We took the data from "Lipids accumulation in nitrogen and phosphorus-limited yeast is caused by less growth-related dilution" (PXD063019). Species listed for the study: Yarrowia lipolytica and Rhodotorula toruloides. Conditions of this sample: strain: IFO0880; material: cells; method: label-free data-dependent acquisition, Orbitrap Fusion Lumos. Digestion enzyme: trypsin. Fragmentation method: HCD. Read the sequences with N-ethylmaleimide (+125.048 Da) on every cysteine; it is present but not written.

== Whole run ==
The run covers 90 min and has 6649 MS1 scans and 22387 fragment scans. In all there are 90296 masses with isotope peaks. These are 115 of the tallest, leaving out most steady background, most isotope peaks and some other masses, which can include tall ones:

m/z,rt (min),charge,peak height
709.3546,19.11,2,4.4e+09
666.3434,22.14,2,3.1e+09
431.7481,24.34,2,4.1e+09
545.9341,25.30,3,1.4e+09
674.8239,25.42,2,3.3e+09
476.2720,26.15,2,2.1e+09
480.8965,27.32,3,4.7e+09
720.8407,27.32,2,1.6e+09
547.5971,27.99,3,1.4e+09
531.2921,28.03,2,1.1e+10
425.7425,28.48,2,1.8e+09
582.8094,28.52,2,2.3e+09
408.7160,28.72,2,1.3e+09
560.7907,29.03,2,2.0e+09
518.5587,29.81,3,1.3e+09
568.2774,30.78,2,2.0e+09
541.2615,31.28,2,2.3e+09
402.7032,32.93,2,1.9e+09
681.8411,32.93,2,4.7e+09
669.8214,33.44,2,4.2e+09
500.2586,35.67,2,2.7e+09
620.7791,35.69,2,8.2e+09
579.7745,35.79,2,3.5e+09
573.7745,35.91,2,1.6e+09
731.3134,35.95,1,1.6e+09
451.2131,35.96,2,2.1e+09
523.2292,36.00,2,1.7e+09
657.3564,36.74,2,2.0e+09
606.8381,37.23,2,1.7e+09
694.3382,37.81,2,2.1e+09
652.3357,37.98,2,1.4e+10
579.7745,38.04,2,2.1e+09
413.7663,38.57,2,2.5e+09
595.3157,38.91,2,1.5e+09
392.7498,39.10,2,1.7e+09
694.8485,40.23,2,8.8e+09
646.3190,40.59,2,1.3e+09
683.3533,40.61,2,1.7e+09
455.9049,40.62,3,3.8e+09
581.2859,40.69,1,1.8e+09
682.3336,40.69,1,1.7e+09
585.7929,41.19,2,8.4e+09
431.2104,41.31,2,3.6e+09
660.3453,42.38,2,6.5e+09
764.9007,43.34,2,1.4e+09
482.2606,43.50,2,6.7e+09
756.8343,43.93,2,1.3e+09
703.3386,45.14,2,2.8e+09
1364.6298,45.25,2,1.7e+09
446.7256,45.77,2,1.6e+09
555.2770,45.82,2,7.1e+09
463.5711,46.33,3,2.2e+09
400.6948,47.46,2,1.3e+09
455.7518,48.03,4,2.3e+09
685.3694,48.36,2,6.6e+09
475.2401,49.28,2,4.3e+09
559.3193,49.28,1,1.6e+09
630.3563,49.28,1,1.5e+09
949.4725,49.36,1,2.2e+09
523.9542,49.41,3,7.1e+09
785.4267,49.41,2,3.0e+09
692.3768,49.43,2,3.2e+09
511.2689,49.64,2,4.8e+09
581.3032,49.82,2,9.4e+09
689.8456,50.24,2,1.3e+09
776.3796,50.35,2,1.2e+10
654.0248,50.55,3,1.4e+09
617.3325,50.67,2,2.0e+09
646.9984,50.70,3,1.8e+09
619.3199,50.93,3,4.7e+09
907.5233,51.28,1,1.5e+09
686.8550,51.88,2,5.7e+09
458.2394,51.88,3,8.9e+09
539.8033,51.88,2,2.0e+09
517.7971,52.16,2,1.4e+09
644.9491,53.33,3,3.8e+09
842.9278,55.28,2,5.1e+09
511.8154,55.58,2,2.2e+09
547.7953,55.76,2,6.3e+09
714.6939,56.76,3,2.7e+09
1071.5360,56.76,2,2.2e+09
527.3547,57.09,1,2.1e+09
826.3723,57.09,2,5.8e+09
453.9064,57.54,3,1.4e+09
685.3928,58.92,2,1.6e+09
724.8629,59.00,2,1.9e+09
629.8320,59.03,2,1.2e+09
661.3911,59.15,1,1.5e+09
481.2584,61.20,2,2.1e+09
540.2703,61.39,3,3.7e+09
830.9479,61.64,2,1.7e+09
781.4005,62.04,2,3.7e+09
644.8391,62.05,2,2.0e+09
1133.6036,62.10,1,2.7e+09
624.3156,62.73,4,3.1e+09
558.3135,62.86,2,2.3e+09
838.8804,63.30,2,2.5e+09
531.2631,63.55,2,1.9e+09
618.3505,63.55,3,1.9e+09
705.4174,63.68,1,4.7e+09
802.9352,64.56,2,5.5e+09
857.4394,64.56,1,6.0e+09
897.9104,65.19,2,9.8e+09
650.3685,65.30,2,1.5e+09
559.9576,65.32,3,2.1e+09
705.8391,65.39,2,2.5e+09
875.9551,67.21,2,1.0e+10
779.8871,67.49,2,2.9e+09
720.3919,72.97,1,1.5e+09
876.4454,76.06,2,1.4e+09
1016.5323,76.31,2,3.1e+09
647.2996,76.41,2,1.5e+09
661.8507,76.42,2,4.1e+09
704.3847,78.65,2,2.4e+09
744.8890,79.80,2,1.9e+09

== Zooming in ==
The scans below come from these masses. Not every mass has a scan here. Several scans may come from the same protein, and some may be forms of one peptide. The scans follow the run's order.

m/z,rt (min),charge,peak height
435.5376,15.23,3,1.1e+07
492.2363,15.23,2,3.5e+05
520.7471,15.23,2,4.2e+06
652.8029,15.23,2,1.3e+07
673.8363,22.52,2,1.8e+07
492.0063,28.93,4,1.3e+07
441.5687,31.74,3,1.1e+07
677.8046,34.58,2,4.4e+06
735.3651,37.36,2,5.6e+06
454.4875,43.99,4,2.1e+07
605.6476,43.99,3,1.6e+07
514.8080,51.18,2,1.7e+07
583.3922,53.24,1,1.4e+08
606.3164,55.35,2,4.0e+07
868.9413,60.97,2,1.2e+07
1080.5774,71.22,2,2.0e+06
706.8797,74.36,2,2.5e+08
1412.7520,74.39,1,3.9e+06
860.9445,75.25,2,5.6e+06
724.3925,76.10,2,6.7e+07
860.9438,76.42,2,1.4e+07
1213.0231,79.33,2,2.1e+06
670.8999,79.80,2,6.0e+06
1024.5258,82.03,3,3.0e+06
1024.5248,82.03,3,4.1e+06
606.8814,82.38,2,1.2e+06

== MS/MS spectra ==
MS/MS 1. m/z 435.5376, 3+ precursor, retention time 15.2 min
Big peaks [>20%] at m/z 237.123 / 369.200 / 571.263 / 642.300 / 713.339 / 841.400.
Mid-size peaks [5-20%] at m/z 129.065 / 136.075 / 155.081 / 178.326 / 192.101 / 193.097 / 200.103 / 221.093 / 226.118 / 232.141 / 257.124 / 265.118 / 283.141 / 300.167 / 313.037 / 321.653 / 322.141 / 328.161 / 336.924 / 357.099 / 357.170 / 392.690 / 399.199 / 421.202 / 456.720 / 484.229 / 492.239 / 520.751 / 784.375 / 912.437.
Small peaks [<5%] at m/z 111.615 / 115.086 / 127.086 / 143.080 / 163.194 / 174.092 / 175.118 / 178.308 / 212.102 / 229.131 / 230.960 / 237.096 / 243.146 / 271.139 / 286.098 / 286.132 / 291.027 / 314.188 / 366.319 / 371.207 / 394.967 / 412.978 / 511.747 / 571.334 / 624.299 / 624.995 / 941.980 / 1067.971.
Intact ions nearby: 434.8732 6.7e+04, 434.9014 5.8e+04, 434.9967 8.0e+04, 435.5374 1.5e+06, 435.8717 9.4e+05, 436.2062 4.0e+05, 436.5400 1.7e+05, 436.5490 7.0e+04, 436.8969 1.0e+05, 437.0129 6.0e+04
Fragment assignments:
ion	m/z
internal GA	129.065
imm(Y)	136.075
y1	175.118
internal YG-CO	193.097
internal GAA	200.103
internal YG	221.093
y2	232.141
a2	237.123
internal GAAG	257.124
b2	265.118
internal AAGA	271.139
y5²⁺	286.132
y6²⁺	321.653
b3	322.141
y7²⁺	357.170
y3	369.200
y8²⁺	392.690
y9²⁺	421.202
y10²⁺	456.720
y4	484.229
y11²⁺	492.239
y12-H2O²⁺	511.747
y12²⁺	520.751
y5	571.263
y6	642.300
y7	713.339
y8	784.375
y9	841.400
y10	912.437
Peptide: TYGAAGAAASDHGR (secure)

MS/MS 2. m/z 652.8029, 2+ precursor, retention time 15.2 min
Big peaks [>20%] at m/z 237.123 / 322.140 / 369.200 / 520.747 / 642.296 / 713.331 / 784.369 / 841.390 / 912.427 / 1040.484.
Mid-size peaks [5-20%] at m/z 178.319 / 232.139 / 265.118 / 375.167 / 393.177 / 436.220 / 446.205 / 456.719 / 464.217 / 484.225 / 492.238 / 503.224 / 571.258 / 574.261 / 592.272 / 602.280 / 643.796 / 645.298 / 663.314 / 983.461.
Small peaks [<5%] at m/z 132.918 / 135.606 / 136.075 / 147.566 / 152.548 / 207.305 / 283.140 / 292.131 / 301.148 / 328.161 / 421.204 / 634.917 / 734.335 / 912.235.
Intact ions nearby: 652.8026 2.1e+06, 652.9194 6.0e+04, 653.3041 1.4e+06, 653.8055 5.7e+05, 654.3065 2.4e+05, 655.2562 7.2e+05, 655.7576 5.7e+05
The same neutral mass as scan 1, in a different charge state and at about the same time. Shared peaks include scan 1's y7, y8, y9, y9²⁺, y10, y10²⁺, y11²⁺ and y12²⁺.
Fragment assignments:
ion	m/z
imm(Y)	136.075
y2	232.139
a2	237.123
b2	265.118
internal YGA	292.131
internal AAAS	301.148
b3	322.140
y3	369.200
b4-H2O	375.167
b4	393.177
y9²⁺	421.204
a5	436.220
b5-H2O	446.205
y10²⁺	456.719
b5	464.217
y4	484.225
y11²⁺	492.238
b6-H2O	503.224
y12²⁺	520.747
y5	571.258
b7-H2O	574.261
b7	592.272
y13²⁺	602.280
y6	642.296
p-H2O²⁺	643.796
b8-H2O	645.298
b8	663.314
y7	713.331
y8	784.369
y9	841.390
y10	912.427
y11	983.461
y12	1040.484
Peptide: TYGAAGAAASDHGR (secure)

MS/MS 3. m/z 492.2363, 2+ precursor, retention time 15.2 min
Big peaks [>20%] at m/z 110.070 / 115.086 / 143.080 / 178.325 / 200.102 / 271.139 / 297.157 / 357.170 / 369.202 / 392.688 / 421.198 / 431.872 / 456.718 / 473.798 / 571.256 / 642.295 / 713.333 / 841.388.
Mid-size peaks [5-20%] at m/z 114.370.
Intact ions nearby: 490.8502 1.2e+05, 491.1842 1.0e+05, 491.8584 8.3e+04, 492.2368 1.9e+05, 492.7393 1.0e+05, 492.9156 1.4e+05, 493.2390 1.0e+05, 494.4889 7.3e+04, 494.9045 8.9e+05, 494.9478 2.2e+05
Against scan 1, the neutral mass is about 321.13 Da lighter. The two peak together, so the shorter may have broken off the longer in the ion source. The peaks in common include that scan's y5, y6, y7, y7²⁺, y8²⁺, y9, y9²⁺ and y10²⁺.
Fragment assignments:
ion	m/z
imm(H)	110.070
a2	115.086
b2	143.080
b3	200.102
b4	271.139
y7²⁺	357.170
y3	369.202
y8²⁺	392.688
y9²⁺	421.198
y10²⁺	456.718
y5	571.256
y6	642.295
y7	713.333
y9	841.388
Peptide: AAGAAASDHGR (secure)

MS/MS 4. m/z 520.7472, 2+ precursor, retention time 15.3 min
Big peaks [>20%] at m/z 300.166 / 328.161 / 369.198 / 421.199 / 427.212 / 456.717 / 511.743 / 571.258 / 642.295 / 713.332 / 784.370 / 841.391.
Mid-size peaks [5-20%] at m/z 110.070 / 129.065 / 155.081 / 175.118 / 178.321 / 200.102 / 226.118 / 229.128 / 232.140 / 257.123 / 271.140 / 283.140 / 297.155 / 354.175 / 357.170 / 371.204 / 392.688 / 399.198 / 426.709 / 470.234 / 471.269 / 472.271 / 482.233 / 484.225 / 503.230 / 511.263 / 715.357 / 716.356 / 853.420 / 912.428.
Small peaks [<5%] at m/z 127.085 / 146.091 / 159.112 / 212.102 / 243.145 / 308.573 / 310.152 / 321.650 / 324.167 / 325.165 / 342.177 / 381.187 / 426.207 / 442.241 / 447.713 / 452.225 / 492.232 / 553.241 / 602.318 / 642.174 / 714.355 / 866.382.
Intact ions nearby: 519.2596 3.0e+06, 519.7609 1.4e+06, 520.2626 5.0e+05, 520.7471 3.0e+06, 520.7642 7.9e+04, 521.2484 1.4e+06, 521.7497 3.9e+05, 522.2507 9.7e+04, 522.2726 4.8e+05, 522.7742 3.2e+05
Relative to scan 3, the neutral mass is about 57.02 Da heavier. The two peak together, so the shorter may have broken off the longer in the ion source. Shared peaks include scan 3's y5, y6, y7, y7²⁺, y8²⁺, y9, y9²⁺ and y10²⁺. Moved by the same mass: scan 3's b2 to 200.102 (b3 here), b3 to 257.123 (b4 here), b4 to 328.161 (b5 here).
Fragment assignments:
ion	m/z
imm(H)	110.070
b2	129.065
y1	175.118
b3	200.102
a4	229.128
y2	232.140
b4	257.123
internal AAGA	271.140
a5	300.166
b5-H2O	310.152
y6²⁺	321.650
b5	328.161
y7²⁺	357.170
y3	369.198
a6	371.204
b6-H2O	381.187
y8²⁺	392.688
b6	399.198
y9²⁺	421.199
a7	442.241
y10-H2O²⁺	447.713
b7-H2O	452.225
y10²⁺	456.717
b7	470.234
y4	484.225
y11²⁺	492.232
p-H2O²⁺	511.743
y5-H2O	553.241
y5	571.258
y6	642.295
y7	713.332
y8	784.370
y9	841.391
b11	866.382
y10	912.428
Peptide: GAAGAAASDHGR (secure)

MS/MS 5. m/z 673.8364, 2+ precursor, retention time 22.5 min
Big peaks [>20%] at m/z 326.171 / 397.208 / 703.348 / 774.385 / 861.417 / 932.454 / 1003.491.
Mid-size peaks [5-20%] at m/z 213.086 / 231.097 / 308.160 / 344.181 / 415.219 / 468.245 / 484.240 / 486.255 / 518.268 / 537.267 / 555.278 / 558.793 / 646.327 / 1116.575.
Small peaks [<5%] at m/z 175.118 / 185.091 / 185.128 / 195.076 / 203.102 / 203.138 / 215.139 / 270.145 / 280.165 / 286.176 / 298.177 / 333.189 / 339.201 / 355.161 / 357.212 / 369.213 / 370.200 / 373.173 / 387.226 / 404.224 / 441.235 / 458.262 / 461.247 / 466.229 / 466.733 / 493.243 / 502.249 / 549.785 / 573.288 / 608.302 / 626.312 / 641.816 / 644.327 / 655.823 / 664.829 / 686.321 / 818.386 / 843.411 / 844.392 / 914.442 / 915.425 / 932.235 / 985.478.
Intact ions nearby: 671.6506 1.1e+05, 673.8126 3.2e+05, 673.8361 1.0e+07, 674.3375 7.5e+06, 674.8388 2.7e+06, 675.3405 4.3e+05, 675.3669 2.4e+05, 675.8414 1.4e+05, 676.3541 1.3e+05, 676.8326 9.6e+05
Fragment assignments:
ion	m/z
y1	175.118
internal LA	185.128
a2	203.102
b2-H2O	213.086
internal TL	215.139
b2	231.097
internal TLA	286.176
b3-H2O	326.171
y3	333.189
b3	344.181
internal TLAA	357.212
a4	387.226
b4-H2O	397.208
y4	404.224
b4	415.219
a5	458.262
y5	461.247
y11²⁺	466.733
b5-H2O	468.245
b5	486.255
y12-H2O²⁺	493.243
y12²⁺	502.249
y6	518.268
y13-H2O²⁺	549.785
b6-H2O	555.278
y13²⁺	558.793
b6	573.288
b7-H2O	626.312
b7	644.327
y7	646.327
p-H2O²⁺	664.829
y8-NH3	686.321
y8	703.348
y9	774.385
y10-H2O	843.411
y10-NH3	844.392
y10	861.417
y11-H2O	914.442
y11-NH3	915.425
y11	932.454
y12-H2O	985.478
y12	1003.491
y13	1116.575
Peptide: ETLAASAGQGGAGTR (secure)

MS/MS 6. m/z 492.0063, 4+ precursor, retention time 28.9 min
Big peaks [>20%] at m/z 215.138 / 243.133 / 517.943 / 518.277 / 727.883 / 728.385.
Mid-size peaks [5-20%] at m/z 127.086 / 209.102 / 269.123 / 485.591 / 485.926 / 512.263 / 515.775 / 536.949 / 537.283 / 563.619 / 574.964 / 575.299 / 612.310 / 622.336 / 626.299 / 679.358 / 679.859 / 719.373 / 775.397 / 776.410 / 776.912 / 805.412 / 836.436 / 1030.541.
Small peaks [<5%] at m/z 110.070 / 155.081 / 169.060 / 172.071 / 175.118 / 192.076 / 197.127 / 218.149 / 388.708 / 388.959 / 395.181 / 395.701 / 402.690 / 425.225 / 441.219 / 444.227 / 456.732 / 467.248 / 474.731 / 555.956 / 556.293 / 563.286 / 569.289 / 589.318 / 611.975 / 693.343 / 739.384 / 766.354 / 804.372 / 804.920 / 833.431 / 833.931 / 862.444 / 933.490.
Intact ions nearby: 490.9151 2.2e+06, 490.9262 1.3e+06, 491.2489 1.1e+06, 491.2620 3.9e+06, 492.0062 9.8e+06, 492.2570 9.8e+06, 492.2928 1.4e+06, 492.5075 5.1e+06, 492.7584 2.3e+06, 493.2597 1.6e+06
Fragment assignments:
ion	m/z
imm(H)	110.070
internal GP-CO	127.086
internal GP	155.081
internal NG	172.071
y1	175.118
internal AH	209.102
a2	215.138
b2	243.133
internal PNG	269.123
internal PNGR	425.225
y3	441.219
y8²⁺	467.248
y13³⁺	485.591
y13³⁺ iso1	485.926
y9²⁺	515.775
y14³⁺	517.943
y14³⁺ iso1	518.277
y15³⁺	536.949
y15³⁺ iso1	537.283
y16³⁺	555.956
y16³⁺ iso1	556.293
y17³⁺	574.964
y17³⁺ iso1	575.299
y11²⁺	622.336
y5	626.299
y12²⁺	679.358
y12²⁺ iso1	679.859
y13-NH3²⁺	719.373
y13²⁺	727.883
y13²⁺ iso1	728.385
y6	739.384
y14²⁺	776.410
y14²⁺ iso1	776.912
y15²⁺	804.920
y16²⁺	833.431
y16²⁺ iso1	833.931
y7	836.436
y8	933.490
y9	1030.541
Peptide: LEGGGPPNGRPPPLNAHER (secure)

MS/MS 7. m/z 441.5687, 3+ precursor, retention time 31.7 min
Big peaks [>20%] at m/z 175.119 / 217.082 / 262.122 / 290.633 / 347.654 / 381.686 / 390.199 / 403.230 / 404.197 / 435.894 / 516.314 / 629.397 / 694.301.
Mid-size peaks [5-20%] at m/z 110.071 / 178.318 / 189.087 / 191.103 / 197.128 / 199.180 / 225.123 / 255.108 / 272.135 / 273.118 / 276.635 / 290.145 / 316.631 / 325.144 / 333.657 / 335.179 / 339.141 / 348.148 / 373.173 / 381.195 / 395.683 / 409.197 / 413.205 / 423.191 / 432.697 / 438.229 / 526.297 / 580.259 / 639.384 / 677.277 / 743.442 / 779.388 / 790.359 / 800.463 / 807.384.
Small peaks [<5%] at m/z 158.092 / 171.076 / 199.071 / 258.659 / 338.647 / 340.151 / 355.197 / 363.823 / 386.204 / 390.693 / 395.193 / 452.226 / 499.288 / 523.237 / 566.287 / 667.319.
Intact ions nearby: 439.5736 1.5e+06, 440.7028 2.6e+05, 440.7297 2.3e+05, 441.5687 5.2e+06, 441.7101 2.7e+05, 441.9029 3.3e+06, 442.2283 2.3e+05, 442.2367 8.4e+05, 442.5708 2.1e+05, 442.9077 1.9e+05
Fragment assignments:
ion	m/z
imm(H)	110.071
y1-NH3	158.092
y1	175.119
b2-NH3	255.108
y4²⁺	258.659
b4²⁺	262.122
b2	272.135
y2-NH3	273.118
y2	290.145
b5²⁺	290.633
b6-H2O²⁺	338.647
b6-NH3²⁺	339.141
b6²⁺	347.654
y3-NH3	386.204
b7-H2O²⁺	395.193
b7-NH3²⁺	395.683
y3	403.230
b7²⁺	404.197
b3	409.197
p-NH3³⁺	435.894
b8-NH3²⁺	452.226
y4-NH3	499.288
y4	516.314
b4	523.237
b5	580.259
y5	629.397
b6-NH3	677.277
b6	694.301
y6	743.442
a7	779.388
b7-NH3	790.359
y7	800.463
b7	807.384
Peptide: DRHNGNILLDR (secure)

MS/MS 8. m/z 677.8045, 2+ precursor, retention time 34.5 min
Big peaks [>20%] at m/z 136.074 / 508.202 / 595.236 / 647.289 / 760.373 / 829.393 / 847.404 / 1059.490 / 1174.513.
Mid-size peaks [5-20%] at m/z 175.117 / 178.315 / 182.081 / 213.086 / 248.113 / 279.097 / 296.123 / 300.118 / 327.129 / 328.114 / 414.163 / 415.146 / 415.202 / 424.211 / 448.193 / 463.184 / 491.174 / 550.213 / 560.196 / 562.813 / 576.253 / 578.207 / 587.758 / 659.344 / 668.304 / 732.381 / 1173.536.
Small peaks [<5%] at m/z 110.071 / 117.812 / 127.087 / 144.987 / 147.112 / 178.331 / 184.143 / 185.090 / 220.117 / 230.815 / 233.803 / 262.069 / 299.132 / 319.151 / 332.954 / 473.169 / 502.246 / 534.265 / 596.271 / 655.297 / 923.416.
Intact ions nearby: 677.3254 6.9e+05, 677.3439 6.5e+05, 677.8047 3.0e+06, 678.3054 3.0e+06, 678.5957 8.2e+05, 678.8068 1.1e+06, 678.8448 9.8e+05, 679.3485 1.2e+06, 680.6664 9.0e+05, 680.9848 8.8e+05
Fragment assignments:
ion	m/z
imm(H)	110.071
imm(Y)	136.074
y1	182.081
internal SP	185.090
internal PD	213.086
b2-H2O	248.113
y2-NH3	279.097
y2	296.123
internal SPD	300.118
b3-H2O	319.151
internal PDN	327.129
internal SPDN	414.163
b8-H2O²⁺	415.202
b8²⁺	424.211
b4	448.193
y4-NH3	491.174
y4	508.202
b5	576.253
y5-NH3	578.207
y5	595.236
b6	647.289
a7	732.381
b7	760.373
b8-H2O	829.393
b8	847.404
b10	1059.490
b11	1173.536
Peptide: QHAE[Dehydrated]QAISPDNY (favoured)

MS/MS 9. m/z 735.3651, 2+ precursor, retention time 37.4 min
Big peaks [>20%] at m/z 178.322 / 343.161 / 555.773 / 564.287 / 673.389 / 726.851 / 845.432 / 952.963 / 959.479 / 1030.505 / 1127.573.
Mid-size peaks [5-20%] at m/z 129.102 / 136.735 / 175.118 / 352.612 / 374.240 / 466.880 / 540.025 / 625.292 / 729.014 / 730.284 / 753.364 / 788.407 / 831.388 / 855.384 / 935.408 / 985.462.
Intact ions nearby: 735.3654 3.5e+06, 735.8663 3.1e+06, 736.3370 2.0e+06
Fragment assignments:
ion	m/z
y1-H2O	129.102
b4	343.161
y3	374.240
y11-NH3²⁺	555.773
y11²⁺	564.287
b7	625.292
y6	673.389
p-NH3²⁺	726.851
y7	788.407
y8	845.432
y9	959.479
y10	1030.505
y11	1127.573
Peptide: LGGDPANGN[Deamidated]GIEQVK (secure)

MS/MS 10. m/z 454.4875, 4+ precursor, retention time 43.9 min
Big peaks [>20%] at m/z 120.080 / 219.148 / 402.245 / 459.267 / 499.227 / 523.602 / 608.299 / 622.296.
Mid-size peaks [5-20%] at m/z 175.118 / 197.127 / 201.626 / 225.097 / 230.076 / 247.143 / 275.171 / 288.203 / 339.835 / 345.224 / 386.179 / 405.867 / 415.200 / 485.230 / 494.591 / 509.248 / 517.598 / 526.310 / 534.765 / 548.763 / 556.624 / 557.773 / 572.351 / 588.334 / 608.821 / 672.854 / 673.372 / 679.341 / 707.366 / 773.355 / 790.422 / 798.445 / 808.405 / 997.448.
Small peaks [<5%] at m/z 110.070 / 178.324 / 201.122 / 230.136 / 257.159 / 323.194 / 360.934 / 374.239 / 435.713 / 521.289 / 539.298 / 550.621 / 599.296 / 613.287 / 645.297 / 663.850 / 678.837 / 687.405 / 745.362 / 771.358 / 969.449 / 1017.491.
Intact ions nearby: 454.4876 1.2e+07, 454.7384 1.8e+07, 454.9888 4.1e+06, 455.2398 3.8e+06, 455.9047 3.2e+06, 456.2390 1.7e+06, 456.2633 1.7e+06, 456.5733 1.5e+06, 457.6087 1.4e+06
Fragment assignments:
ion	m/z
imm(H)	110.070
imm(F)	120.080
y1	175.118
y4²⁺	201.626
a2	219.148
internal SH	225.097
y5²⁺	230.136
b2	247.143
y2	288.203
b8³⁺	339.835
y3	345.224
y4	402.245
b10³⁺	415.200
y5	459.267
y13³⁺	494.591
b8²⁺	509.248
y14³⁺	523.602
b9-H2O²⁺	548.763
y15³⁺	556.624
b9²⁺	557.773
y6	572.351
b5	599.296
y11²⁺	608.821
b10-H2O²⁺	613.287
b10²⁺	622.296
y12-H2O²⁺	663.850
y12²⁺	672.854
b11²⁺	678.837
y8	798.445
b8	1017.491
Peptide: FVSHQFRDPELGGGLR (secure)

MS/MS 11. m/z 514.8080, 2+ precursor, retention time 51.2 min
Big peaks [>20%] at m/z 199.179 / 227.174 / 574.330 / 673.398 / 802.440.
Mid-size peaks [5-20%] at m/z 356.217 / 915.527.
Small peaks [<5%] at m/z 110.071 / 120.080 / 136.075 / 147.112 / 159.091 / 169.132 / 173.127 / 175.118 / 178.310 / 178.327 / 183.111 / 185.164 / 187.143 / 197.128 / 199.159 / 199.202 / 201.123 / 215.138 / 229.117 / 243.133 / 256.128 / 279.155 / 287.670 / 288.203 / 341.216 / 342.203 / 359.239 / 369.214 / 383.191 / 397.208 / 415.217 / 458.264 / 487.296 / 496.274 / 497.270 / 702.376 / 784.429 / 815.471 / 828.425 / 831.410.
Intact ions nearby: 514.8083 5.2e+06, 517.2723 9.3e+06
Fragment assignments:
ion	m/z
y1	175.118
a2	199.179
internal EV-CO	201.123
internal IE-CO	215.138
b2	227.174
internal EV	229.117
internal IE	243.133
y5-NH3²⁺	279.155
y5²⁺	287.670
y2	288.203
internal IEV	342.203
b3	356.217
y3	359.239
y8²⁺	458.264
y4	487.296
y5	574.330
y6	673.398
y7-H2O	784.429
y7	802.440
y8	915.527
Peptide: LIEVSQALR (secure)

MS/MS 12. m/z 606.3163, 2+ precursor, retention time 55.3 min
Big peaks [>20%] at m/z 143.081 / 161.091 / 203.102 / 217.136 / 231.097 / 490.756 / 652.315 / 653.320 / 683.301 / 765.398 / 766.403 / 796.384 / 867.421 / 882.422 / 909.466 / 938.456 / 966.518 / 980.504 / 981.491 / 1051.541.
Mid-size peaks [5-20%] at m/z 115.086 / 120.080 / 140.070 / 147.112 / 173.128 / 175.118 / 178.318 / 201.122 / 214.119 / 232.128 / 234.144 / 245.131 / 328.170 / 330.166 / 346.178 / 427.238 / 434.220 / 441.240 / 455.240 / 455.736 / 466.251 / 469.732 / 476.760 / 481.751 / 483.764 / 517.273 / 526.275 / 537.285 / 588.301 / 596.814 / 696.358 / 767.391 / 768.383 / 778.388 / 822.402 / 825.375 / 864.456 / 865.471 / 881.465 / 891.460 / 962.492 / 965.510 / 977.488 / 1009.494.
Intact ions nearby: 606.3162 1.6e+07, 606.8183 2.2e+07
Fragment assignments:
ion	m/z
y2-H2O	143.081
y2	161.091
y3-H2O	214.119
y3	232.128
b3	330.166
b8²⁺	455.240
b9-H2O²⁺	481.751
b9²⁺	490.756
b10-H2O²⁺	517.273
b10²⁺	526.275
b6	683.301
a7	768.383
b7	796.384
y9-H2O	864.456
b8-H2O	891.460
b8	909.466
b9-H2O	962.492
b9	980.504
b10	1051.541
Peptide: SELSHELIAAAA (secure)

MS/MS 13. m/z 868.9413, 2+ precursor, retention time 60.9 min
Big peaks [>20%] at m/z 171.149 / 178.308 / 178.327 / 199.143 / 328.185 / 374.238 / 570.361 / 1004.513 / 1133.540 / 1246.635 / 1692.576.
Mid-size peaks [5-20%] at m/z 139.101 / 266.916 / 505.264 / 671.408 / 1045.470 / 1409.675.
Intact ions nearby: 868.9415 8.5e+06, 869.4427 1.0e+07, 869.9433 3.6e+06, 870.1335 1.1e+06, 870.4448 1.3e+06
Fragment assignments:
ion	m/z
a2	171.149
b2	199.143
b3	328.185
y3	374.238
internal VEYL	505.264
y5	570.361
y6	671.408
y9	1004.513
y10	1133.540
y11	1246.635
y12	1409.675
Peptide: VVEYLEDM[Oxidation]ATPVNLK (secure)

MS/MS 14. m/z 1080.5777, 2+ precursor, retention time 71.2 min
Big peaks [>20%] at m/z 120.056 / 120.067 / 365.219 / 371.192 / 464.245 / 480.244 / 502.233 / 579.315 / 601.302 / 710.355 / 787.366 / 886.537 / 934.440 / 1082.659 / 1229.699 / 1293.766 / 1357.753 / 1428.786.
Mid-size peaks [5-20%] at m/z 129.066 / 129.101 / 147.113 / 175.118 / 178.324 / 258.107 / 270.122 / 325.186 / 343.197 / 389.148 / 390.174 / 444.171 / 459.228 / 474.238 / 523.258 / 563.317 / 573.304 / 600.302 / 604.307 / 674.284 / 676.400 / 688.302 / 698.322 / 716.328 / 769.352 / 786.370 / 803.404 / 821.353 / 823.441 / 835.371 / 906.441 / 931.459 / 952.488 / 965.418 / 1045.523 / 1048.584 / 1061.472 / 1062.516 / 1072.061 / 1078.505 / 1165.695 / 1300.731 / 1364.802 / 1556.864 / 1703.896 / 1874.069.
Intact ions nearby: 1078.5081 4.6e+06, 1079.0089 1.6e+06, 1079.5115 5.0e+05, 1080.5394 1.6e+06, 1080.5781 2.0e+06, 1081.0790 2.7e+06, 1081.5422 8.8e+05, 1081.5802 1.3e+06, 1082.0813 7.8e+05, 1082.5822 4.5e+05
Fragment assignments:
ion	m/z
y1	175.118
b3-H2O	325.186
b3	343.197
y4	464.245
y5	563.317
b5	604.307
y6	676.400
b7-NH3	786.370
b7	803.404
y8	886.537
b9	931.459
p-CH4SO²⁺	1048.584
b10-NH3	1061.472
p-NH3²⁺	1072.061
b10	1078.505
y10	1082.659
y11-CH4SO	1165.695
y11	1229.699
y12	1300.731
y13	1357.753
y14	1428.786
y15	1556.864
y16	1703.896
Peptide: LTQNFQAGAM[Oxidation]PVPILVTTSR (secure)

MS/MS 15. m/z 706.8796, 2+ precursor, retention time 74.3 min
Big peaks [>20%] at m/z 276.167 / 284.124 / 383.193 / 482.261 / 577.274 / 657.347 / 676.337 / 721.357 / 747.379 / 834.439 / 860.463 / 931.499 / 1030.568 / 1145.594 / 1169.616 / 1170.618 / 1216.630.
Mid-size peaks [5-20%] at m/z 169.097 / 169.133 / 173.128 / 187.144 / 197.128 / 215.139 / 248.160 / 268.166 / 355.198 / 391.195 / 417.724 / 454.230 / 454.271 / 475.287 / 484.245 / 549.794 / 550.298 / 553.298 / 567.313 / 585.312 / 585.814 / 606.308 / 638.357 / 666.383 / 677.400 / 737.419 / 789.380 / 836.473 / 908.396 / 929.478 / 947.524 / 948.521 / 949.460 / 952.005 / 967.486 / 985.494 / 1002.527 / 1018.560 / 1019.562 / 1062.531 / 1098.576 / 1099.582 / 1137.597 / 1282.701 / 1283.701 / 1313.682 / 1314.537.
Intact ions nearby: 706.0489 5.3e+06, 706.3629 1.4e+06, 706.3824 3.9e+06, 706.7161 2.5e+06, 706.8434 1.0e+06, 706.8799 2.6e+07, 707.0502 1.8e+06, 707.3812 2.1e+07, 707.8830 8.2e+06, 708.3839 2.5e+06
Fragment assignments:
ion	m/z
internal PA	169.097
a2	169.133
b2	197.128
b3	268.166
y2	276.167
internal PAD	284.124
a4	355.198
b4	383.193
y3	391.195
internal PADVA	454.230
b5	482.261
b6	553.298
internal PADVAL	567.313
y4	577.274
y12²⁺	657.347
b7	666.383
y5	676.337
b8	737.419
y6	747.379
y7	860.463
y8	931.499
y9	1030.568
b11	1137.597
y10	1145.594
y11	1216.630
y12	1313.682
Peptide: VPADVALAVWDTR (secure)

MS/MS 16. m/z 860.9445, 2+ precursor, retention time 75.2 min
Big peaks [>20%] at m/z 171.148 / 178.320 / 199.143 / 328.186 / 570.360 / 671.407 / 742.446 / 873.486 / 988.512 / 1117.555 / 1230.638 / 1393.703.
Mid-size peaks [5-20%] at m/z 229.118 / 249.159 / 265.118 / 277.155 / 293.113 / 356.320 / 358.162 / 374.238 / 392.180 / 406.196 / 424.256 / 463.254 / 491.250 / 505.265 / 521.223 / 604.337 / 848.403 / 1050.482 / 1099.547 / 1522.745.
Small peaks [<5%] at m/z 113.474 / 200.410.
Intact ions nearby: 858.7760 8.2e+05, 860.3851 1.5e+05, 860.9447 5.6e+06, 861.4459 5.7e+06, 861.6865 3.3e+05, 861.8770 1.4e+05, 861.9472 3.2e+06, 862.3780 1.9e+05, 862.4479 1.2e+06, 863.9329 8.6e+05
Compared with scan 13, the neutral mass is about 15.99 Da lighter. Recurring here: scan 13's b2, b3, y3, y5 and y6. Moved by the same mass: scan 13's y9 to 988.512, y10 to 1117.555, y11 to 1230.638, y12 to 1393.703.
Fragment assignments:
ion	m/z
a2	171.148
b2	199.143
internal VE	229.118
internal YL-CO	249.159
internal EY-CO	265.118
internal YL	277.155
internal EY	293.113
b3	328.186
internal LED	358.162
y3	374.238
internal VEY	392.180
internal EYL	406.196
internal PVNL	424.256
a4	463.254
b4	491.250
internal VEYL	505.265
internal YLED	521.223
y5	570.360
b5	604.337
y6	671.407
y7	742.446
b7	848.403
y8	873.486
y9	988.512
b9	1050.482
y10-H2O	1099.547
y10	1117.555
y11	1230.638
y12	1393.703
y13	1522.745
Peptide: VVEYLEDMATPVNLK (secure)

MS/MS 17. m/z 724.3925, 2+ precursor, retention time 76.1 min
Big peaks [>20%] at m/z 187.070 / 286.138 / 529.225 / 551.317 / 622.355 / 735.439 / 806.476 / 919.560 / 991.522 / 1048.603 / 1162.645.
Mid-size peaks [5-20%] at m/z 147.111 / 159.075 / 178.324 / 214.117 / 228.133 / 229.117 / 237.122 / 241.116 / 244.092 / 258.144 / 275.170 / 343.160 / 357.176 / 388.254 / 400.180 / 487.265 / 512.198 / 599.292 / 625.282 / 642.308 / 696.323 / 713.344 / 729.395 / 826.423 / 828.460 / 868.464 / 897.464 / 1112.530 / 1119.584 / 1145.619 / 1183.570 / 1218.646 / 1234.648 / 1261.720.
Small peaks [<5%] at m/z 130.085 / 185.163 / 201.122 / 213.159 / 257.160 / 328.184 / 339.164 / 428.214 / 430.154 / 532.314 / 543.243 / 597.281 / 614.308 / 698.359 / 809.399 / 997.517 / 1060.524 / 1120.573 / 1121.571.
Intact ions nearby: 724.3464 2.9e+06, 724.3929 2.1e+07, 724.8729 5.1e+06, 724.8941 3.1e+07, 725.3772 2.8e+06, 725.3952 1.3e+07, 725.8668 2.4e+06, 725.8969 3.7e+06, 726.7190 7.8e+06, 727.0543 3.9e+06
Fragment assignments:
ion	m/z
y1-NH3	130.085
y1	147.111
a2	159.075
b2	187.070
internal VN	214.117
internal NE	244.092
y2-H2O	257.160
a3	258.144
y2	275.170
b3	286.138
internal NEL-H2O	339.164
internal VNE	343.160
internal NEL	357.176
y3	388.254
b4	400.180
internal NELA	428.214
b5-NH3	512.198
b5	529.225
y4	551.317
y5	622.355
b6-NH3	625.282
b6	642.308
b7-NH3	696.323
b7	713.344
y6	735.439
y7	806.476
b8-NH3	809.399
b8	826.423
b9	897.464
y8	919.560
y9	1048.603
b10	1060.524
y10-NH3	1145.619
y10	1162.645
y11	1261.720
Peptide: DAVNELALAYLQK (secure)

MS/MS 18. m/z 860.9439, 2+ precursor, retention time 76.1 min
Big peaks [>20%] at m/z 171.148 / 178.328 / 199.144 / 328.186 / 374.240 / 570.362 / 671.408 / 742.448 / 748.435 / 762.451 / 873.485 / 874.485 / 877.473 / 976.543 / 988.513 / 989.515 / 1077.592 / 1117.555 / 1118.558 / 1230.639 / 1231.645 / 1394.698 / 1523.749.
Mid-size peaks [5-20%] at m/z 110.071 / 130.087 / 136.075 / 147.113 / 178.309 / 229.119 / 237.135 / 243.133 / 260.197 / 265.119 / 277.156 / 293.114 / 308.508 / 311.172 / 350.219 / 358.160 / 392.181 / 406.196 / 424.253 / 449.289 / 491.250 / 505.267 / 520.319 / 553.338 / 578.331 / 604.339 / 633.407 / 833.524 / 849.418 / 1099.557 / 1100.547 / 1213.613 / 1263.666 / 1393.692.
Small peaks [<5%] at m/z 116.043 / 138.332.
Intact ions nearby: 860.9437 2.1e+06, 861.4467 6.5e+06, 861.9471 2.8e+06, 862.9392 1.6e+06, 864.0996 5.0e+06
Same precursor as scan 16. Shared peaks include scan 16's y5, y6, y7, y8, y9, y10, y11 and y12.
Fragment assignments:
ion	m/z
y1-NH3	130.087
imm(Y)	136.075
y1	147.113
a2	171.148
b2	199.144
internal VE	229.119
internal LE	243.133
y2	260.197
internal EY-CO	265.119
internal YL	277.156
internal EY	293.114
internal PVN	311.172
b3	328.186
internal LED	358.160
y3	374.240
internal VEY	392.181
internal EYL	406.196
internal PVNL	424.253
b4	491.250
internal VEYL	505.267
y5-NH3	553.338
y5	570.362
b5	604.339
y6	671.408
y7	742.448
y8	873.485
y8 iso1	874.485
y9	988.513
y10	1117.555
y11-NH3	1213.613
y11	1230.639
y12	1393.692
Peptide: VVEYLEDMATPVNLK (secure)

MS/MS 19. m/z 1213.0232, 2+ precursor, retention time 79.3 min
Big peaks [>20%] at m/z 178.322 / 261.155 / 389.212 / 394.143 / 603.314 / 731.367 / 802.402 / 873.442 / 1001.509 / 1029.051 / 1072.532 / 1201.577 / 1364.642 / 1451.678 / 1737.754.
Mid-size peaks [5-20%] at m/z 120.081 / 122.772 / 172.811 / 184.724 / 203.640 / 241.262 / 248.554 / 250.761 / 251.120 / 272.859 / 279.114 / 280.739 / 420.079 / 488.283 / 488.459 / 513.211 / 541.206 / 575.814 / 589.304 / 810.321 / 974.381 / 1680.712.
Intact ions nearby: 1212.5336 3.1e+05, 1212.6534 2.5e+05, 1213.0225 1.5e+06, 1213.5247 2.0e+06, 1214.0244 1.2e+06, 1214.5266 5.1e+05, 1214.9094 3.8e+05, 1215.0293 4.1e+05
Fragment assignments:
ion	m/z
imm(F)	120.081
a2	251.120
y2	261.155
b2	279.114
y3	389.212
b3	394.143
y4	488.283
b4	541.206
y5	603.314
y6	731.367
y7	802.402
y8	873.442
b8	974.381
y9	1001.509
y10	1072.532
y11	1201.577
y12	1364.642
y13	1451.678
y16	1737.754
Peptide: MFDFFGNDSYQ[Deamidated]AQAAQDVQNK (secure)

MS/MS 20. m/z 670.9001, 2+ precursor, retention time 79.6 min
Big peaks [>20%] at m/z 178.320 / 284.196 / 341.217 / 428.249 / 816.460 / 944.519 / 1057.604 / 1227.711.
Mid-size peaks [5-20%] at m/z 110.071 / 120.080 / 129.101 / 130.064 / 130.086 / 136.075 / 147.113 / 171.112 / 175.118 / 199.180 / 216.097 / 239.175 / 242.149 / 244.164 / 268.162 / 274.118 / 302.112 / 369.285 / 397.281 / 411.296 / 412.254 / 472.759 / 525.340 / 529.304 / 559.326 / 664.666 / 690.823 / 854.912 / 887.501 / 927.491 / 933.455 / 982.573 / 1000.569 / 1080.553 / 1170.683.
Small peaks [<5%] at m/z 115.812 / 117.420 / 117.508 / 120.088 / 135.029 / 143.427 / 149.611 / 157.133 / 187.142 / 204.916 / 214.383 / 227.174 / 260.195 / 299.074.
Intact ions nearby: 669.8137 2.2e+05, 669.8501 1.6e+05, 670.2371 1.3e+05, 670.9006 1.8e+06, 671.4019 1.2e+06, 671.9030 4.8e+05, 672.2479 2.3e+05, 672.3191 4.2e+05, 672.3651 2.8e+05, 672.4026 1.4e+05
Fragment assignments:
ion	m/z
imm(F)	120.080
y1-H2O	129.101
y1-NH3	130.086
y1	147.113
b2	171.112
internal II-CO	199.180
internal II	227.174
internal IQ	242.149
y2	244.164
b3	284.196
y3	341.217
a4	369.285
b4	397.281
internal GIIQ	412.254
y4	428.249
y8²⁺	472.759
b5	525.340
y9²⁺	529.304
y7	816.460
y8-NH3	927.491
y8	944.519
b9-H2O	982.573
b9	1000.569
y9	1057.604
y10	1170.683
y11	1227.711
Peptide: IGIIQFQLSPPK (secure)

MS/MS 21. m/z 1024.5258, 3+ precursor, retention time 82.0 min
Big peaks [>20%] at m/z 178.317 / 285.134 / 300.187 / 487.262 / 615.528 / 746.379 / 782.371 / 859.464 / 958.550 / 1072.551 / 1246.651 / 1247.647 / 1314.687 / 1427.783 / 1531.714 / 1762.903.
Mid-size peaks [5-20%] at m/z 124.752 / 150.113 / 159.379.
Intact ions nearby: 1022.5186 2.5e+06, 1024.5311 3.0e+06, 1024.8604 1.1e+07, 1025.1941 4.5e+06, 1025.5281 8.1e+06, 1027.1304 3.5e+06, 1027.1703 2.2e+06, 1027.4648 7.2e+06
Fragment assignments:
ion	m/z
y5	487.262
y8	746.379
y9	859.464
y10	958.550
y13	1314.687
y14	1427.783
b15	1531.714
Peptide: KVGGTIDDTELMDGVLLNQNVITSAGGPTR (uncertain)

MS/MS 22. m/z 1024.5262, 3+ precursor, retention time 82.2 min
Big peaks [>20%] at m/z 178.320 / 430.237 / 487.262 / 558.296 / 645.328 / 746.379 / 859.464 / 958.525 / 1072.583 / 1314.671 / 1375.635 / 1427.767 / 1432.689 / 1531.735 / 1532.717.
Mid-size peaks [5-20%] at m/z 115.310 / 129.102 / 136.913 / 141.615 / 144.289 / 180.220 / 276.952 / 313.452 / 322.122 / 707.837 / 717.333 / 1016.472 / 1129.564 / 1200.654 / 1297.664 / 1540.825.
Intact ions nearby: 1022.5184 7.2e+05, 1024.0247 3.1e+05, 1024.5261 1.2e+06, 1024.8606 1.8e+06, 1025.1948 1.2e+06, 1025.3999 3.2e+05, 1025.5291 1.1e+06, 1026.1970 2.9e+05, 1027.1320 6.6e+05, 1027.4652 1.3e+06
Fragment assignments:
ion	m/z
y4	430.237
y5	487.262
y6	558.296
y7	645.328
b14-H2O²⁺	707.837
y8	746.379
y9	859.464
y10	958.525
b10	1016.472
y11	1072.583
b11	1129.564
y12	1200.654
y13-NH3	1297.664
y13	1314.671
b13	1375.635
y14	1427.767
b14	1432.689
b15	1531.735
y15	1540.825
Peptide: KVGGTIDDTELMDGVLLNQNVITSAGGPTR (secure)

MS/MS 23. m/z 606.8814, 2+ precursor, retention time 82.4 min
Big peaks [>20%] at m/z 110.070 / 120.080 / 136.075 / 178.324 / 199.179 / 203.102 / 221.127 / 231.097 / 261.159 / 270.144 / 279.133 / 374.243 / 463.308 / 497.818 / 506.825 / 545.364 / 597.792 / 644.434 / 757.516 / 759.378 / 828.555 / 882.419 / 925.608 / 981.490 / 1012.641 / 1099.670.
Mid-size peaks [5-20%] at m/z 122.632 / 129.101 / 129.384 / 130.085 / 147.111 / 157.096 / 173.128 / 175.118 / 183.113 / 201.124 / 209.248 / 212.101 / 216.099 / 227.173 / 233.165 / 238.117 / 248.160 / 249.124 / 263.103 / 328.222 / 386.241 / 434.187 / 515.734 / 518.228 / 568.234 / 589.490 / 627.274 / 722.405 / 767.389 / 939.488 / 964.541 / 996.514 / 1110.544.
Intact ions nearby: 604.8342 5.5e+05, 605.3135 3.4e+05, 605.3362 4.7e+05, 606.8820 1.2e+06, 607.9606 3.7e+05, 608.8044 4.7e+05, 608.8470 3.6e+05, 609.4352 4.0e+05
Fragment assignments:
ion	m/z
y1-H2O	129.101
y1-NH3	130.085
y1	147.111
a2	173.128
b2-H2O	183.113
internal LL-CO	199.179
b2	201.124
internal LL	227.173
y2	248.160
b3-H2O	270.144
internal LLT	328.222
y9²⁺	463.308
y10-H2O²⁺	497.818
y10²⁺	506.825
y5	545.364
y6	644.434
y7	757.516
y8	828.555
y9	925.608
y10	1012.641
y11	1099.670
Peptide: LSSPALVALLTK (secure)

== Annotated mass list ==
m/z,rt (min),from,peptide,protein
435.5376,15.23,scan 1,TYGAAGAAASDHGR,BY PROTMAP: gi|342320871|gb|EGU12809.1| SCF E3 ubiquitin ligase complex F-box protein grrA [Rhodotorula glutinis ATCC 204091] (A0A0K3CCV1)
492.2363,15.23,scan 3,AAGAAASDHGR,BY PROTMAP: gi|342320871|gb|EGU12809.1| SCF E3 ubiquitin ligase complex F-box protein grrA [Rhodotorula glutinis ATCC 204091] (A0A0K3CCV1)
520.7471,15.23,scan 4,GAAGAAASDHGR,BY PROTMAP: gi|342320871|gb|EGU12809.1| SCF E3 ubiquitin ligase complex F-box protein grrA [Rhodotorula glutinis ATCC 204091] (A0A0K3CCV1)
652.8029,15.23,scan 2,TYGAAGAAASDHGR,BY PROTMAP: gi|342320871|gb|EGU12809.1| SCF E3 ubiquitin ligase complex F-box protein grrA [Rhodotorula glutinis ATCC 204091] (A0A0K3CCV1)
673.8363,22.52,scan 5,ETLAASAGQGGAGTR,1-phosphatidylinositol 4-kinase (A0A2T0A0X7)
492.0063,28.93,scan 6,LEGGGPPNGRPPPLNAHER,non-specific serine/threonine protein kinase (A0A0K3CT02)
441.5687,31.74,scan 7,DRHNGNILLDR,1-phosphatidylinositol 4-kinase (A0A2T0A0X7)
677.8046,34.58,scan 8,QHAE[Dehydrated]QAISPDNY (uncertain),"Phosphoglycerate mutase family protein (A0A2T0A1F5), if the peptide is right"
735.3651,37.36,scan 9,LGGDPANGN[Deamidated]GIEQVK,non-specific serine/threonine protein kinase (A0A0K3CT02)
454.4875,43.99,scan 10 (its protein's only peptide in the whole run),FVSHQFRDPELGGGLR,Complex 1 LYR protein domain-containing protein (A0A0K3CU32) (rests on one peptide)
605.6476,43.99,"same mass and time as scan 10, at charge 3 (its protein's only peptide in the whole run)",FVSHQFRDPELGGGLR,Complex 1 LYR protein domain-containing protein (A0A0K3CU32) (rests on one peptide)
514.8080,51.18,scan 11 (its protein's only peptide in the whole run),LIEVSQALR,RHTO0S07e07250g1_1 (A0A061AZJ0) (rests on one peptide)
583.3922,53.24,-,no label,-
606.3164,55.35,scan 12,SELSHELIAAAA,Phosphoglycerate mutase family protein (A0A2T0A1F5)
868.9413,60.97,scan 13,VVEYLEDM[Oxidation]ATPVNLK,T-complex protein 1 subunit delta (A0A0K3CG38)
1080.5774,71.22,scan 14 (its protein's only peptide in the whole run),LTQNFQAGAM[Oxidation]PVPILVTTSR,Lysophospholipase (A0A061AKY7) (rests on one peptide)
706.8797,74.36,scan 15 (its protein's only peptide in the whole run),VPADVALAVWDTR,Small ribosomal subunit protein mS33 (A0A0K3CH63) (rests on one peptide)
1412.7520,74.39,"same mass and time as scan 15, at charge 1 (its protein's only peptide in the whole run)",VPADVALAVWDTR,Small ribosomal subunit protein mS33 (A0A0K3CH63) (rests on one peptide)
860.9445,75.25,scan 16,VVEYLEDMATPVNLK,T-complex protein 1 subunit delta (A0A0K3CG38)
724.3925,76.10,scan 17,DAVNELALAYLQK,T-complex protein 1 subunit delta (A0A0K3CG38)
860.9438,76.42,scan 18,VVEYLEDMATPVNLK,T-complex protein 1 subunit delta (A0A0K3CG38)
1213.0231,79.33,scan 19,MFDFFGNDSYQ[Deamidated]AQAAQDVQNK,Phosphoglycerate mutase family protein (A0A2T0A1F5)
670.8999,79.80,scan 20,IGIIQFQLSPPK,T-complex protein 1 subunit delta (A0A0K3CG38)
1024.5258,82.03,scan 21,KVGGTIDDTELMDGVLLNQNVITSAGGPTR (uncertain),"T-complex protein 1 subunit delta (A0A0K3CG38), if the peptide is right"
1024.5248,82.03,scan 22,KVGGTIDDTELMDGVLLNQNVITSAGGPTR,T-complex protein 1 subunit delta (A0A0K3CG38)
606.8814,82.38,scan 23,LSSPALVALLTK,BY PROTMAP: gi|342320871|gb|EGU12809.1| SCF E3 ubiquitin ligase complex F-box protein grrA [Rhodotorula glutinis ATCC 204091] (A0A0K3CCV1)

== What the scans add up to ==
- Scans 1, 2, 3, 4 and 23: 4 peptides of BY PROTMAP: gi|342320871|gb|EGU12809.1| SCF E3 ubiquitin ligase complex F-box protein grrA [Rhodotorula glutinis ATCC 204091] (FGENESH: predicted gene_5.144, A0A0K3CCV1). These scans cover residues 219-230 and 921-934 of its 959 residues.
- Scans 5 and 7: 2 peptides of 1-phosphatidylinositol 4-kinase (AAT19DRAFT_9782, A0A2T0A0X7). These scans cover residues 823-837 and 1123-1133 of its 1270 residues.
- Scans 6 and 9: 2 peptides of non-specific serine/threonine protein kinase (FGENESH: predicted gene_13.12, A0A0K3CT02). These scans cover residues 358-376 and 697-711 of its 1148 residues.
- Scans 12 and 19: 2 peptides of Phosphoglycerate mutase family protein (AAT19DRAFT_9949, A0A2T0A1F5). These scans cover residues 1-21 and 24-35 of its 105 residues. Scan 8 may belong here too.
- Scans 13, 16, 17, 18, 20 and 22: 4 peptides of T-complex protein 1 subunit delta (FGENESH: predicted gene_7.144, A0A0K3CG38). These scans cover residues 143-157, 211-240, 246-257 and 307-319 of its 539 residues. Scan 21 may belong here too.